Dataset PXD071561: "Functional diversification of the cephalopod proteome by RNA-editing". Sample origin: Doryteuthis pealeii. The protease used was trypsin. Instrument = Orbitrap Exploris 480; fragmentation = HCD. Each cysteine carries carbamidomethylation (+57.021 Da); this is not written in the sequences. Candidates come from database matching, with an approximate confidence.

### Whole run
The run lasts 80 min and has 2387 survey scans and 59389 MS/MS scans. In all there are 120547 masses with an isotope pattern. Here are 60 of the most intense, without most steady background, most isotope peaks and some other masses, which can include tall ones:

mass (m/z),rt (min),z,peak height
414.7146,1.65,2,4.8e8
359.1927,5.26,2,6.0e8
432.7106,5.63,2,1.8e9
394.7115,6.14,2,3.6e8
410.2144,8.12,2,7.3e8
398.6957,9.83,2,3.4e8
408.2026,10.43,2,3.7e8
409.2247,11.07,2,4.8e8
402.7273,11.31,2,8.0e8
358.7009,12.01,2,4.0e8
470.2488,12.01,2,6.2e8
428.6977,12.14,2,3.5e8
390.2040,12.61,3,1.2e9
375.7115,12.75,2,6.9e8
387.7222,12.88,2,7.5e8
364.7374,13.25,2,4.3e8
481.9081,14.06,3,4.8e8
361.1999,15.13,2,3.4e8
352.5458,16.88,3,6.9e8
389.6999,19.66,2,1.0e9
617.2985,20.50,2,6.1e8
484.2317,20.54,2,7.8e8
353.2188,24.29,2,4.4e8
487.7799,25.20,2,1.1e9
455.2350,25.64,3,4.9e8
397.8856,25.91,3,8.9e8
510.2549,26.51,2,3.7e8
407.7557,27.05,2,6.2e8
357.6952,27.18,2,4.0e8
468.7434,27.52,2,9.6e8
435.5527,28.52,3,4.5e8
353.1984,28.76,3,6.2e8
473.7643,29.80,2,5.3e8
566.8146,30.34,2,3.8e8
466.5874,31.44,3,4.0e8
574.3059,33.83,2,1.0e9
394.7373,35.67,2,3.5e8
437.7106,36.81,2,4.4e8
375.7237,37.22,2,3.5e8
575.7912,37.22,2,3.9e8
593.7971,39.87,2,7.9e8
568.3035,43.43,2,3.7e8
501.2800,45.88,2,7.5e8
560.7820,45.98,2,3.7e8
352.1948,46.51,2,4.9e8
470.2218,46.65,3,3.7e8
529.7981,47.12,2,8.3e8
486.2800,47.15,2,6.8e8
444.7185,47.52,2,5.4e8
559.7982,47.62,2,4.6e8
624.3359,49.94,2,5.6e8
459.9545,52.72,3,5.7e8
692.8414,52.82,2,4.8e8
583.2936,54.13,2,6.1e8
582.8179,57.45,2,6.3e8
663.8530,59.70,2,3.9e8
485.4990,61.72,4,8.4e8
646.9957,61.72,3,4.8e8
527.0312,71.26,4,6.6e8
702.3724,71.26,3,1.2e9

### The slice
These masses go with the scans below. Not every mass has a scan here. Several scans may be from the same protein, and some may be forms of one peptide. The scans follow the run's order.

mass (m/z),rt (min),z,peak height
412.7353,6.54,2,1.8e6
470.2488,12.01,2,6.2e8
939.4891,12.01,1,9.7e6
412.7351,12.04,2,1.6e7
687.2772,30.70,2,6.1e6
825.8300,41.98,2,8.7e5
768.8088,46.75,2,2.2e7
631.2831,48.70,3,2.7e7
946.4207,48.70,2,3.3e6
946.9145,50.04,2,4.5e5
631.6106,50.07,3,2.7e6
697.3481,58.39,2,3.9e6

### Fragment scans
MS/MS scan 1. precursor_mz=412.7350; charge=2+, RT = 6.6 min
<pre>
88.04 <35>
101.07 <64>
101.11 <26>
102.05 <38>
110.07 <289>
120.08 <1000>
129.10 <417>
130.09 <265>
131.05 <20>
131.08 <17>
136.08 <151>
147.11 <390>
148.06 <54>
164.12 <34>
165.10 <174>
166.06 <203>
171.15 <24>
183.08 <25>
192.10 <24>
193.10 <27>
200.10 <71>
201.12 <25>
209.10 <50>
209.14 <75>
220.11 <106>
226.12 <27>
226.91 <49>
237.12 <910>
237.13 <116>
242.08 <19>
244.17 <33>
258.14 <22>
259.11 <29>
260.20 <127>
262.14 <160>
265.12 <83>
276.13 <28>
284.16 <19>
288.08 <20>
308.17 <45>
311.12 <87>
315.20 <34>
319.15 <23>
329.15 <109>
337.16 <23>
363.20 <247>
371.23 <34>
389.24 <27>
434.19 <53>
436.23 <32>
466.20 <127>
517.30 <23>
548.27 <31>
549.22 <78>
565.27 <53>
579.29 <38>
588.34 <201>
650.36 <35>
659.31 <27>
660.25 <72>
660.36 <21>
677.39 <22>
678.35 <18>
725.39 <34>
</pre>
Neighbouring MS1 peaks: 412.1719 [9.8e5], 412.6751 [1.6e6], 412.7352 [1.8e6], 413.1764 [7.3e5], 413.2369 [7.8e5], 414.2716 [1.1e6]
Peptide call: VHAQELK
Confidence: confident, 99%
Annotated peaks:
ion	m/z
imm(Q)	101.07
imm(K)	101.11
imm(E)	102.05
imm(H)	110.07
y1-H2O	129.10
y1-NH3	130.09
y1	147.11
a2	209.14
b2	237.13
y2	260.20
b3	308.17
internal AQE	329.15
internal HAQ	337.16
y6^2	363.20
y3-H2O	371.23
y3	389.24
b4	436.23
internal HAQE	466.20
y4	517.30
b5	565.27
y5	588.34
y6	725.39

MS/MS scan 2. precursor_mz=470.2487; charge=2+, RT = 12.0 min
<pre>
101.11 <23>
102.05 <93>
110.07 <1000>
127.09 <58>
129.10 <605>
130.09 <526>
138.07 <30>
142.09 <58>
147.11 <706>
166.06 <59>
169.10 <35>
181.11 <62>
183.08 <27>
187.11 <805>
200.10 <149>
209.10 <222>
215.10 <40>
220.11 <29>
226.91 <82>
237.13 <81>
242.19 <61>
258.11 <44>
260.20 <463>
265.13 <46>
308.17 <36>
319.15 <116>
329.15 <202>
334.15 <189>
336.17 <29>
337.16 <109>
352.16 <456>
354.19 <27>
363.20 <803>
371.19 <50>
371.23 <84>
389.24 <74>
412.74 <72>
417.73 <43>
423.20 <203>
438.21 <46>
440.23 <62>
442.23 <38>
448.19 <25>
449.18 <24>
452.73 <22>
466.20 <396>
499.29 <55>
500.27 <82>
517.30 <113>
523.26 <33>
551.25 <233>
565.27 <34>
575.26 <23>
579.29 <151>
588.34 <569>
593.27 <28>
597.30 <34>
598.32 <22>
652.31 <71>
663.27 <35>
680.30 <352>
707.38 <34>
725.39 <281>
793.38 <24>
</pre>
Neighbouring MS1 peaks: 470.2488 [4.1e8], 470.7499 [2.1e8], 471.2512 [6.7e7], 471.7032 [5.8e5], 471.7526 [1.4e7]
Compared with scan 1, the neutral mass is about 115.03 Da heavier. The peaks in common include scan 1's y1, y2, y3, y4, y5, y6 and y6^2. Moved by the same mass: that scan's b2 to 352.16 (b3 here), b3 to 423.20 (b4 here), b4 to 551.25 (b5 here), b5 to 680.30 (b6 here).
Peptide call: DVHAQELK
Confidence: confident, 99%
Annotated peaks:
ion	m/z
imm(K)	101.11
imm(E)	102.05
imm(H)	110.07
y1-H2O	129.10
y1-NH3	130.09
y1	147.11
internal HA-CO	181.11
a2	187.11
internal AQ	200.10
internal HA	209.10
b2	215.10
internal VH	237.13
y2-H2O	242.19
internal QE	258.11
y2	260.20
internal VHA	308.17
internal AQE	329.15
b3-H2O	334.15
internal HAQ	337.16
b3	352.16
y6-H2O^2	354.19
y6^2	363.20
internal QEL	371.19
y3-H2O	371.23
y3	389.24
y7^2	412.74
b4	423.20
internal AQEL	442.23
internal HAQE	466.20
y4-H2O	499.29
y4-NH3	500.27
y4	517.30
a5	523.26
b5	551.25
y5	588.34
a6	652.31
b6-NH3	663.27
b6	680.30
y6-H2O	707.38
y6	725.39
b7	793.38

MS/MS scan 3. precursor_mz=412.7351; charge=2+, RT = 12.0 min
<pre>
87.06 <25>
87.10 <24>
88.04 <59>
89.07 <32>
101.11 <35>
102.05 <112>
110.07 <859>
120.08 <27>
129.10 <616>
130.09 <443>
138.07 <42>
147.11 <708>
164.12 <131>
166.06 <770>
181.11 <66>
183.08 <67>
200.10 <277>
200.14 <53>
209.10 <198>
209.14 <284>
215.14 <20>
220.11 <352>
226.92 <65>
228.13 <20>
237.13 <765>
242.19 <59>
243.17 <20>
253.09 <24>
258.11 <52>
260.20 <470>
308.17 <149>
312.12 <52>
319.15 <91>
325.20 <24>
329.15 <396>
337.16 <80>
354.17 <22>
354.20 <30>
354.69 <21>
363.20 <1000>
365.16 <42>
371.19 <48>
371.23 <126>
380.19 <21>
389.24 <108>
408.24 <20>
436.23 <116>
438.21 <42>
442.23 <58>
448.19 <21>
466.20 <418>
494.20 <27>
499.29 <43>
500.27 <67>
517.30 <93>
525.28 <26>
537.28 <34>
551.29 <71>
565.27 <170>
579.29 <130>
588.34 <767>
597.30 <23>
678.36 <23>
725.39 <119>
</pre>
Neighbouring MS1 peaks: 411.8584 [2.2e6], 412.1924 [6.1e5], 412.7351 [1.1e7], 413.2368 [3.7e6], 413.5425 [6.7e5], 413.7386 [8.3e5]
Same precursor as scan 1, but 5 min later. Recurring here: scan 1's b5, y1, y2, y3, y4, y5, y6 and y6^2.
Peptide call: VHAQELK
Confidence: confident, 99%
Annotated peaks:
ion	m/z
imm(K)	101.11
imm(E)	102.05
imm(H)	110.07
y1-H2O	129.10
y1-NH3	130.09
y1	147.11
internal HA-CO	181.11
internal AQ	200.10
internal HA	209.10
a2	209.14
b2	237.13
y2-H2O	242.19
y2-NH3	243.17
internal QE	258.11
y2	260.20
b3	308.17
internal AQE	329.15
internal HAQ	337.16
y6-H2O^2	354.20
y6-NH3^2	354.69
y6^2	363.20
internal QEL	371.19
y3-H2O	371.23
y3	389.24
a4	408.24
b4	436.23
internal AQEL	442.23
internal HAQE	466.20
y4-H2O	499.29
y4-NH3	500.27
y4	517.30
a5	537.28
b5	565.27
y5	588.34
b6	678.36
y6	725.39

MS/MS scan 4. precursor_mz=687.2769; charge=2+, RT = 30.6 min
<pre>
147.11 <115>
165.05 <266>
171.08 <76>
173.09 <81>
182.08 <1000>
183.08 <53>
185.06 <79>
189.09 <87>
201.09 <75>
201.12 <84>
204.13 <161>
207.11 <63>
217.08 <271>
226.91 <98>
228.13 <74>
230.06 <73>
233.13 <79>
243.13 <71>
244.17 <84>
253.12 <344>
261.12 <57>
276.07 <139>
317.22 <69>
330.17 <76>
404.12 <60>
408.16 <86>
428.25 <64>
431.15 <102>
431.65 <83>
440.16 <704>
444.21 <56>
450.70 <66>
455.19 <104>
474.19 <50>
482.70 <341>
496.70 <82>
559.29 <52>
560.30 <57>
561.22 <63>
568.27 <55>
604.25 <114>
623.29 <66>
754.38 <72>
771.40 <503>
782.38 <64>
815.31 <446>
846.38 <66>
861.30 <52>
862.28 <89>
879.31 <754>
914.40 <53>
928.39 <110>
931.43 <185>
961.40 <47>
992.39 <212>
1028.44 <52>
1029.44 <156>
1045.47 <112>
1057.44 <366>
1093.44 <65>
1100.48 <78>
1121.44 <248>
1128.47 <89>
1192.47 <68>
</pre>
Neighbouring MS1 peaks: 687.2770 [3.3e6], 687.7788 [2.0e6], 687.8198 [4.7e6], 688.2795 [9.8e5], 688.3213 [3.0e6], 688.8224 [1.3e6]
Peptide call: CDQM(+15.99)RGDIEAY
Confidence: confident, 99%
Annotated peaks:
ion	m/z
internal EA-CO	173.09
y1	182.08
internal EA-H2O	183.08
internal EA	201.09
internal IE	243.13
y2	253.12
b2	276.07
b3	404.12
b7-H2O^2	431.15
b7-NH3^2	431.65
b7^2	440.16
b8^2	496.70
b9^2	561.22
b7-CH4SO	815.31
b7-H2O	861.30
b7-NH3	862.28
b7	879.31
b8-CH4SO	928.39
b8	992.39
b9-CH4SO	1057.44
a9	1093.44
b9	1121.44
b10-CH4SO	1128.47
b10	1192.47

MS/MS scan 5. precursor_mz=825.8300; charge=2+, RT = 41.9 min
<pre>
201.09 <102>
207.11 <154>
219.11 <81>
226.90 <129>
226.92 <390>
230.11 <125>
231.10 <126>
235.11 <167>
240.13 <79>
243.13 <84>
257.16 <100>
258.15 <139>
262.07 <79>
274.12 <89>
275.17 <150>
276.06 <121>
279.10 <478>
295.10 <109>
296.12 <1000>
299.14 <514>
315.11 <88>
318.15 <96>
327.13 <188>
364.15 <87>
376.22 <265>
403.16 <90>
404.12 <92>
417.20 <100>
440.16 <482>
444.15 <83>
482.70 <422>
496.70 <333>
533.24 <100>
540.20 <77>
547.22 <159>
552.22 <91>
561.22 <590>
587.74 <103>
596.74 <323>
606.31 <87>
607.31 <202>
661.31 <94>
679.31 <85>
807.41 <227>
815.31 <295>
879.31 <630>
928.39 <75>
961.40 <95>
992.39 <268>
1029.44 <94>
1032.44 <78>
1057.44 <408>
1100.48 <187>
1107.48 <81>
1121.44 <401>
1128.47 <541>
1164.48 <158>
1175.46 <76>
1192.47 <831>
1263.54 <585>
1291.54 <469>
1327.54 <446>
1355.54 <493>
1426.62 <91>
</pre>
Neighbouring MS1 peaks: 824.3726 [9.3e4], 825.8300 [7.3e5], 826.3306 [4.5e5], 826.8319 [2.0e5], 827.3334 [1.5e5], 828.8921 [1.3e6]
Relative to scan 4, this peptide measures about 277.11 Da heavier. Shared peaks include scan 4's b3, b7, b7^2, b8, b8^2, b9, b9^2 and b10.
Peptide call: CDQM(+15.99)RGDIEAYYN
Confidence: confident, 99%
Annotated peaks:
ion	m/z
internal EA	201.09
internal AY-CO	207.11
internal AY	235.11
internal IE	243.13
b2	276.06
y2-NH3	279.10
y2	296.12
internal YY-CO	299.14
internal YY	327.13
internal EAY	364.15
b3	404.12
b7^2	440.16
b8^2	496.70
b9-H2O^2	552.22
b9^2	561.22
b10-H2O^2	587.74
b10^2	596.74
b7-CH4SO	815.31
b7	879.31
b8-CH4SO	928.39
b8	992.39
b9-CH4SO	1057.44
b9	1121.44
b10-CH4SO	1128.47
a10	1164.48
b10	1192.47
b11-CH4SO	1291.54
a11	1327.54
b11	1355.54
y12-CH4SO	1426.62

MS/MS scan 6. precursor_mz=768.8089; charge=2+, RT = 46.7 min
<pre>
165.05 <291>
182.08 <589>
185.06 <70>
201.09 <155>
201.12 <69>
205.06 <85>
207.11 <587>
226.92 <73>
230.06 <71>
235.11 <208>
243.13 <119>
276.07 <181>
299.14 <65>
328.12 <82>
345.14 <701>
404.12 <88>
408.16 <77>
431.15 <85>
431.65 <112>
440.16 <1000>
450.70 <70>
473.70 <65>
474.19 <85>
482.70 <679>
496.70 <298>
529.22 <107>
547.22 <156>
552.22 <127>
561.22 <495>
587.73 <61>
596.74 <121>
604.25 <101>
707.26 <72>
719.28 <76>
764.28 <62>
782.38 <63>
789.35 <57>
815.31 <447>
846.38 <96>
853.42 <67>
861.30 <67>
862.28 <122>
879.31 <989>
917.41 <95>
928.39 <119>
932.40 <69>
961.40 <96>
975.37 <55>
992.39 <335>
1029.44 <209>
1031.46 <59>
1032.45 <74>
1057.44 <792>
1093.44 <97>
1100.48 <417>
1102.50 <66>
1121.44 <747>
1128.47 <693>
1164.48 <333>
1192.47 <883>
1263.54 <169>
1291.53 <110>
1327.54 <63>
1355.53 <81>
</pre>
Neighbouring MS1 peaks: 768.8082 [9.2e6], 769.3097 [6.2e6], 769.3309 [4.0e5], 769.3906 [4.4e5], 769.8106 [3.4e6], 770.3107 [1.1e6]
Against scan 5, the neutral mass is about 114.04 Da lighter. Recurring here: that scan's b7^2, b8, b8^2, b9, b9^2, b10, b10^2 and b11. Shifted by that mass: scan 5's y2 to 182.08 (y1 here).
Peptide call: CDQM(+15.99)RGDIEAYY
Confidence: confident, 99%
Annotated peaks:
ion	m/z
y1	182.08
internal EA	201.09
internal AY-CO	207.11
internal AY	235.11
internal IE	243.13
b2	276.07
y2	345.14
b3	404.12
b7-H2O^2	431.15
b7-NH3^2	431.65
b7^2	440.16
b8^2	496.70
b9-H2O^2	552.22
b9^2	561.22
b10-H2O^2	587.73
b10^2	596.74
b5	707.26
b6	764.28
b7-CH4SO	815.31
b7-H2O	861.30
b7-NH3	862.28
b7	879.31
b8-CH4SO	928.39
b8-NH3	975.37
b8	992.39
b9-CH4SO	1057.44
a9	1093.44
b9	1121.44
b10-CH4SO	1128.47
a10	1164.48
b10	1192.47
b11-CH4SO	1291.53
a11	1327.54
b11	1355.53

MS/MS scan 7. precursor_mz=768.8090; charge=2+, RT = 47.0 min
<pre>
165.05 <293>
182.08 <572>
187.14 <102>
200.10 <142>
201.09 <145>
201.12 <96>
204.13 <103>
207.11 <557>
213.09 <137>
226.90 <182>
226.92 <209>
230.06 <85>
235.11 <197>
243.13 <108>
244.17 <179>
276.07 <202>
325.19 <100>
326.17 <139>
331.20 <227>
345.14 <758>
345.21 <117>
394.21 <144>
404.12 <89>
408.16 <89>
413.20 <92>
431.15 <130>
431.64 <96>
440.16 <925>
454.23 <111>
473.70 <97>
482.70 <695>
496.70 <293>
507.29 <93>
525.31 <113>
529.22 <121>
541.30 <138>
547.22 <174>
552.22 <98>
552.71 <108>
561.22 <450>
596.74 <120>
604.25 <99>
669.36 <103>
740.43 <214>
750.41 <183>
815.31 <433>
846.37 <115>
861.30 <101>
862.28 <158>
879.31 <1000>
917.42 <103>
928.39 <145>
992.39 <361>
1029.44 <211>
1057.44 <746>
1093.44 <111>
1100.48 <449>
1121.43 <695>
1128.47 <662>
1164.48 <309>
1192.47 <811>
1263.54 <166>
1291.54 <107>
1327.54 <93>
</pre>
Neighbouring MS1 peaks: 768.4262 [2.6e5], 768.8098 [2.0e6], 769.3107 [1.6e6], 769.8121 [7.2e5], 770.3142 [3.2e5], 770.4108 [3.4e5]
The same precursor as scan 6 and at about the same time. Shared peaks include scan 6's b8, b8^2, b9, b9^2, b10, b10^2, y1 and y2.
Peptide call: CDQM(+15.99)RGDIEAYY
Confidence: confident, 99%
Annotated peaks:
ion	m/z
y1	182.08
internal EA	201.09
internal AY-CO	207.11
internal AY	235.11
internal IE	243.13
b2	276.07
y2	345.14
b3	404.12
b7-H2O^2	431.15
b7-NH3^2	431.64
b7^2	440.16
b8^2	496.70
b9-H2O^2	552.22
b9-H2O^2 iso1	552.71
b9^2	561.22
b10^2	596.74
b7-CH4SO	815.31
b7-H2O	861.30
b7-NH3	862.28
b7	879.31
b8-CH4SO	928.39
b8	992.39
b9-CH4SO	1057.44
a9	1093.44
b9	1121.43
b10-CH4SO	1128.47
a10	1164.48
b10	1192.47
b11-CH4SO	1291.54

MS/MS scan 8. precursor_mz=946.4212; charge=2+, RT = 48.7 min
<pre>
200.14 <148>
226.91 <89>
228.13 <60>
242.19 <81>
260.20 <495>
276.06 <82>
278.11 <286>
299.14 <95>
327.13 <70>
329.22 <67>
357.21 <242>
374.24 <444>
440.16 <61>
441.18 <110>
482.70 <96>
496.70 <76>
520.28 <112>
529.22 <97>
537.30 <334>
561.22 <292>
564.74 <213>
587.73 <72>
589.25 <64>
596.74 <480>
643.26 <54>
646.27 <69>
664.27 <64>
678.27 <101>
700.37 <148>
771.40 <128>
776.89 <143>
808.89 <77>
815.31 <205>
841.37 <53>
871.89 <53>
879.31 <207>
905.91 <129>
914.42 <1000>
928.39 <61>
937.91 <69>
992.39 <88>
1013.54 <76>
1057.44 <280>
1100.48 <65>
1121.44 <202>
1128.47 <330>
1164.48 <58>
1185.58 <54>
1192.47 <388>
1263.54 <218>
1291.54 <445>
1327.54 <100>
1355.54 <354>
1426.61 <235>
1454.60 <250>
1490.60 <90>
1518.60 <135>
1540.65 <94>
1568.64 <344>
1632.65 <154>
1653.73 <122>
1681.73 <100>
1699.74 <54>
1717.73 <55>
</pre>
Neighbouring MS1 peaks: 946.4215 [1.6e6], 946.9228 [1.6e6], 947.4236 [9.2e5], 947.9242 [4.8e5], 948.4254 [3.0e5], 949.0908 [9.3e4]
Against scan 5, the neutral mass is about 241.18 Da heavier. Shared peaks include that scan's b7^2, b8, b8^2, b9, b9^2, b10, b10^2 and b11. Shifted by that mass: that scan's y2 to 537.30 (y4 here).
Peptide call: CDQM(+15.99)RGDIEAYYNLK
Confidence: confident, 99%
Annotated peaks:
ion	m/z
internal NL-CO	200.14
internal NL	228.13
y2-H2O	242.19
y2	260.20
b2	276.06
internal YN	278.11
internal YY-CO	299.14
internal YY	327.13
y3-NH3	357.21
y3	374.24
b7^2	440.16
internal YYN	441.18
b8^2	496.70
y4-NH3	520.28
y4	537.30
b9^2	561.22
b10-H2O^2	587.73
b10^2	596.74
b5-CH4SO	643.26
b11^2	678.27
y5	700.37
y6	771.40
y13-CH4SO^2	776.89
y13^2	808.89
b7-CH4SO	815.31
b7	879.31
prec-CH4SO^2	914.42
b8-CH4SO	928.39
prec-NH3^2	937.91
b8	992.39
y8	1013.54
b9-CH4SO	1057.44
b9	1121.44
b10-CH4SO	1128.47
a10	1164.48
y10	1185.58
b10	1192.47
b11-CH4SO	1291.54
a11	1327.54
b11	1355.54
b12-CH4SO	1454.60
a12	1490.60
b12	1518.60
b13-CH4SO	1568.64
b13	1632.65
b14-CH4SO	1681.73

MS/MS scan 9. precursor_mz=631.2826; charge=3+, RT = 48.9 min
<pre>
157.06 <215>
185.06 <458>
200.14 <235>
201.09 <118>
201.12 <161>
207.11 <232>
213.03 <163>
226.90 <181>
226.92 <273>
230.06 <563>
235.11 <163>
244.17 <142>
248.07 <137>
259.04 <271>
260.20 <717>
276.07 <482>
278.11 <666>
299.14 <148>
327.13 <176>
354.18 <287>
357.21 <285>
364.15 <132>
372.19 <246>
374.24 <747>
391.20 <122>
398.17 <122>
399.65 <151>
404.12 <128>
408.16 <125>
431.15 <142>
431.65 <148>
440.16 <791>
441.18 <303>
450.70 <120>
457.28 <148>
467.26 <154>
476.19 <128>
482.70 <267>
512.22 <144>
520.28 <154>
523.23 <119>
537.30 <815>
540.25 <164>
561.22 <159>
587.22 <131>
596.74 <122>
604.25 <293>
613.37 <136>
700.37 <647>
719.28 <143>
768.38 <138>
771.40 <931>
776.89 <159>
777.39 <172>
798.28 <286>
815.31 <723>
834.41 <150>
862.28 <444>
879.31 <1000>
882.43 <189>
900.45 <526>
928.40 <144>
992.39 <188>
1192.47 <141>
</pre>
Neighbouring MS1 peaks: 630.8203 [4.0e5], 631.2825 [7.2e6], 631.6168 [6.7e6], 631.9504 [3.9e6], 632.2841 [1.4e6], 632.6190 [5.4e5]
The same neutral mass as scan 8, at another charge and at about the same time. The peaks in common include that scan's b9^2, b10, b10^2, y2, y3, y4, y5 and y6.
Peptide call: CDQM(+15.99)RGDIEAYYNLK
Confidence: confident, 99%
Annotated peaks:
ion	m/z
internal EA	201.09
internal AY-CO	207.11
internal AY	235.11
a2	248.07
y2	260.20
b2	276.07
internal YN	278.11
internal YY-CO	299.14
internal YY	327.13
y3-NH3	357.21
internal EAY	364.15
y3	374.24
internal YNL	391.20
internal AYY	398.17
b3	404.12
b7-H2O^2	431.15
b7-NH3^2	431.65
b7^2	440.16
internal YYN	441.18
internal M(+15.99)RGD	476.19
internal AYYN	512.22
y4-NH3	520.28
y4	537.30
b9^2	561.22
b10^2	596.74
y5	700.37
y6	771.40
b7-CH4SO	815.31
b7-NH3	862.28
b7	879.31
y7-H2O	882.43
y7	900.45
b8-CH4SO	928.40
b8	992.39
b10	1192.47

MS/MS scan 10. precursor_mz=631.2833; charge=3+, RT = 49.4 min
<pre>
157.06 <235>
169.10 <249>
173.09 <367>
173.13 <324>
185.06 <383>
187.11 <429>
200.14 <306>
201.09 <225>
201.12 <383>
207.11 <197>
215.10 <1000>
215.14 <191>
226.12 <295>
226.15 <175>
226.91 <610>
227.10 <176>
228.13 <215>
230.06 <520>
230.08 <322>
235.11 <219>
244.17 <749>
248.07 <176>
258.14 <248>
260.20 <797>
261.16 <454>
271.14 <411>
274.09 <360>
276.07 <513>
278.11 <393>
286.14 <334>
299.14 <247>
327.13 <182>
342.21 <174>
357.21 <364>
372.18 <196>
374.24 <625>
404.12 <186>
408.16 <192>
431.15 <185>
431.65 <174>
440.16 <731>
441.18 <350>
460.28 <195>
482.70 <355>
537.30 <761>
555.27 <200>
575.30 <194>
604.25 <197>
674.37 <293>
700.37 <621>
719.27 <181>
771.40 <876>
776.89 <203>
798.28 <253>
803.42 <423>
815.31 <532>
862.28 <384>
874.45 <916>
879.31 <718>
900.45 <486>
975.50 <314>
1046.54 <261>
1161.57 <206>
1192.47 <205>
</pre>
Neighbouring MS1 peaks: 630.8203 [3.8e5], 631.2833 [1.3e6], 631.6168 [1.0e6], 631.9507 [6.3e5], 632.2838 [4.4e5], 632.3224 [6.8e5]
Same neutral mass as scan 8, at another charge. Recurring here: that scan's b7, b7^2, b10, y2, y3, y4, y5 and y6.
Peptide call: CDQM(+15.99)RGDIEAYYNLK
Confidence: confident, 99%
Annotated peaks:
ion	m/z
a2	248.07
y2	260.20
b2	276.07
internal GDI	286.14
y3-NH3	357.21
y3	374.24
b3	404.12
b7-H2O^2	431.15
b7-NH3^2	431.65
b7^2	440.16
internal YYN	441.18
y4	537.30
y5	700.37
y6	771.40
b7-CH4SO	815.31
b7-NH3	862.28
b7	879.31
y7	900.45
b10	1192.47

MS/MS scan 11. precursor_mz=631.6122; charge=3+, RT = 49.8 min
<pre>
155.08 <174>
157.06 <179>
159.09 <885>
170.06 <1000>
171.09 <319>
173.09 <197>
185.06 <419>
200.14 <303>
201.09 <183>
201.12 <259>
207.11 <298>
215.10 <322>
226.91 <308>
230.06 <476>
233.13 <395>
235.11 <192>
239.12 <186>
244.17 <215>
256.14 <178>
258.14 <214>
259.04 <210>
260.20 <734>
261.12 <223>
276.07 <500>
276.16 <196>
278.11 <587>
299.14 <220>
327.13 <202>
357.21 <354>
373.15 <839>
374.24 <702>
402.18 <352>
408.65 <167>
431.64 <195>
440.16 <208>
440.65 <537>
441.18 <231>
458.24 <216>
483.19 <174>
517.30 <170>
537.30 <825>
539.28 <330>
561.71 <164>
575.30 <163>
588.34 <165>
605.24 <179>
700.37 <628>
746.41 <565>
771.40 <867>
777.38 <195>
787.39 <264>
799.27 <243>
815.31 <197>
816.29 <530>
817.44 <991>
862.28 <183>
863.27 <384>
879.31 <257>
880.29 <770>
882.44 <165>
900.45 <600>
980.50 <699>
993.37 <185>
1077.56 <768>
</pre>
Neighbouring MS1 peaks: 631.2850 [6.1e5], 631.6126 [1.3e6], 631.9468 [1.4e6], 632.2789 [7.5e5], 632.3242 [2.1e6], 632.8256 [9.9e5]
Against scan 10, this peptide measures about 0.99 Da heavier. The peaks in common include scan 10's b2, y2, y3, y4, y5, y6 and y7. Shifted by that mass, divided by the ion's charge: scan 10's b7 to 880.29, b7^2 to 440.65.
Peptide call: CDQ(+0.98)M(+15.99)RGDIEAYYNLK
Confidence: fairly confident, 95%
Annotated peaks:
ion	m/z
y2	260.20
b2	276.07
y3-NH3	357.21
y3	374.24
b7-H2O^2	431.64
b7^2	440.65
internal YYN	441.18
y4	537.30
b9^2	561.71
y5	700.37
y6	771.40
b7-CH4SO	816.29
b7-H2O	862.28
b7-NH3	863.27
b7	880.29
y7-H2O	882.44
y7	900.45
b8	993.37

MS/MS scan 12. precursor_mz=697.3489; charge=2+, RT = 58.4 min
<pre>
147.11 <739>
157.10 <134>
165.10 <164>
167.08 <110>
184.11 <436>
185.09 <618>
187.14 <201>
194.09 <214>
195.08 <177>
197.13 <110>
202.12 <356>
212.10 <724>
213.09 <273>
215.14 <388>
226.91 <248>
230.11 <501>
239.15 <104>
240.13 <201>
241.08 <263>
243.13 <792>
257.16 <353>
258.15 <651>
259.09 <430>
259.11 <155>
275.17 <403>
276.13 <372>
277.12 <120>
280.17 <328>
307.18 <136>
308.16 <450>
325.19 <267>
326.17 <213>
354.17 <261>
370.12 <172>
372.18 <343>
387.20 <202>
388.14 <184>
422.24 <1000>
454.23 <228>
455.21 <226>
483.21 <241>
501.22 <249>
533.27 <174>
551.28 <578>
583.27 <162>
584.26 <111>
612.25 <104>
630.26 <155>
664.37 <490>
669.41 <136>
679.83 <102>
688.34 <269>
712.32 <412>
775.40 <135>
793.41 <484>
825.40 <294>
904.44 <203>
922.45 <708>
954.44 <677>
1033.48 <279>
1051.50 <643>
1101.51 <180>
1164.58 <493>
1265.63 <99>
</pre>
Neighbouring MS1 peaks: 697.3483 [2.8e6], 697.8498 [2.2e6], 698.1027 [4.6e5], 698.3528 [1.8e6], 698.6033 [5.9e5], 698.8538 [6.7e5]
Peptide call: QTLEEELEFQK
Confidence: confident, 99%
Annotated peaks:
ion	m/z
y1	147.11
internal TL-CO	187.14
internal TL-H2O	197.13
a2	202.12
b2-H2O	212.10
b2-NH3	213.09
internal TL	215.14
b2	230.11
internal EE-H2O	241.08
internal LE	243.13
y2-H2O	257.16
y2-NH3	258.15
internal EE	259.09
internal EF-H2O	259.11
y2	275.17
internal FQ	276.13
internal EF	277.12
b3-H2O	325.19
b3-NH3	326.17
internal LEE-H2O	354.17
internal EEE-H2O	370.12
internal LEE	372.18
internal EEE	388.14
y3	422.24
b4-H2O	454.23
b4-NH3	455.21
internal LEEE	501.22
y4-H2O	533.27
y4	551.28
b5-H2O	583.27
b5-NH3	584.26
y5	664.37
prec-H2O^2	688.34
b6-H2O	712.32
y6-H2O	775.40
y6	793.41
b7-H2O	825.40
y7-H2O	904.44
y7	922.45
b8-H2O	954.44
y8-H2O	1033.48
y8	1051.50
b9-H2O	1101.51
y9	1164.58
y10	1265.63

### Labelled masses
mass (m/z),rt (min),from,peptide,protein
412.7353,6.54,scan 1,VHAQELK,70 kDa neurofilament protein (Q01241)
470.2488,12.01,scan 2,DVHAQELK,70 kDa neurofilament protein (Q01241)
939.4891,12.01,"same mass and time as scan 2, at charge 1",DVHAQELK,70 kDa neurofilament protein (Q01241)
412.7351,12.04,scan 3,VHAQELK,70 kDa neurofilament protein (Q01241)
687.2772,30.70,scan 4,CDQM(+15.99)RGDIEAY,70 kDa neurofilament protein (Q01241)
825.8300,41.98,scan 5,CDQM(+15.99)RGDIEAYYN,70 kDa neurofilament protein (Q01241)
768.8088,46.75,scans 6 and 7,CDQM(+15.99)RGDIEAYY,70 kDa neurofilament protein (Q01241)
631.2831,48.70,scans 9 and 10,CDQM(+15.99)RGDIEAYYNLK,70 kDa neurofilament protein (Q01241)
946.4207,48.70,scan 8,CDQM(+15.99)RGDIEAYYNLK,70 kDa neurofilament protein (Q01241)
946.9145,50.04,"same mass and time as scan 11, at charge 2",CDQ(+0.98)M(+15.99)RGDIEAYYNLK,70 kDa neurofilament protein (Q01241)
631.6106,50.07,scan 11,CDQ(+0.98)M(+15.99)RGDIEAYYNLK,70 kDa neurofilament protein (Q01241)
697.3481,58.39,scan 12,QTLEEELEFQK,70 kDa neurofilament protein (Q01241)

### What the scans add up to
- Scans 1, 2, 3, 4, 5, 6, 7, 8, 9, 10, 11 and 12: 7 peptides of 70 kDa neurofilament protein (Q01241, Doryteuthis pealeii). These scans cover residues 263-281 and 318-332 of its 615 residues.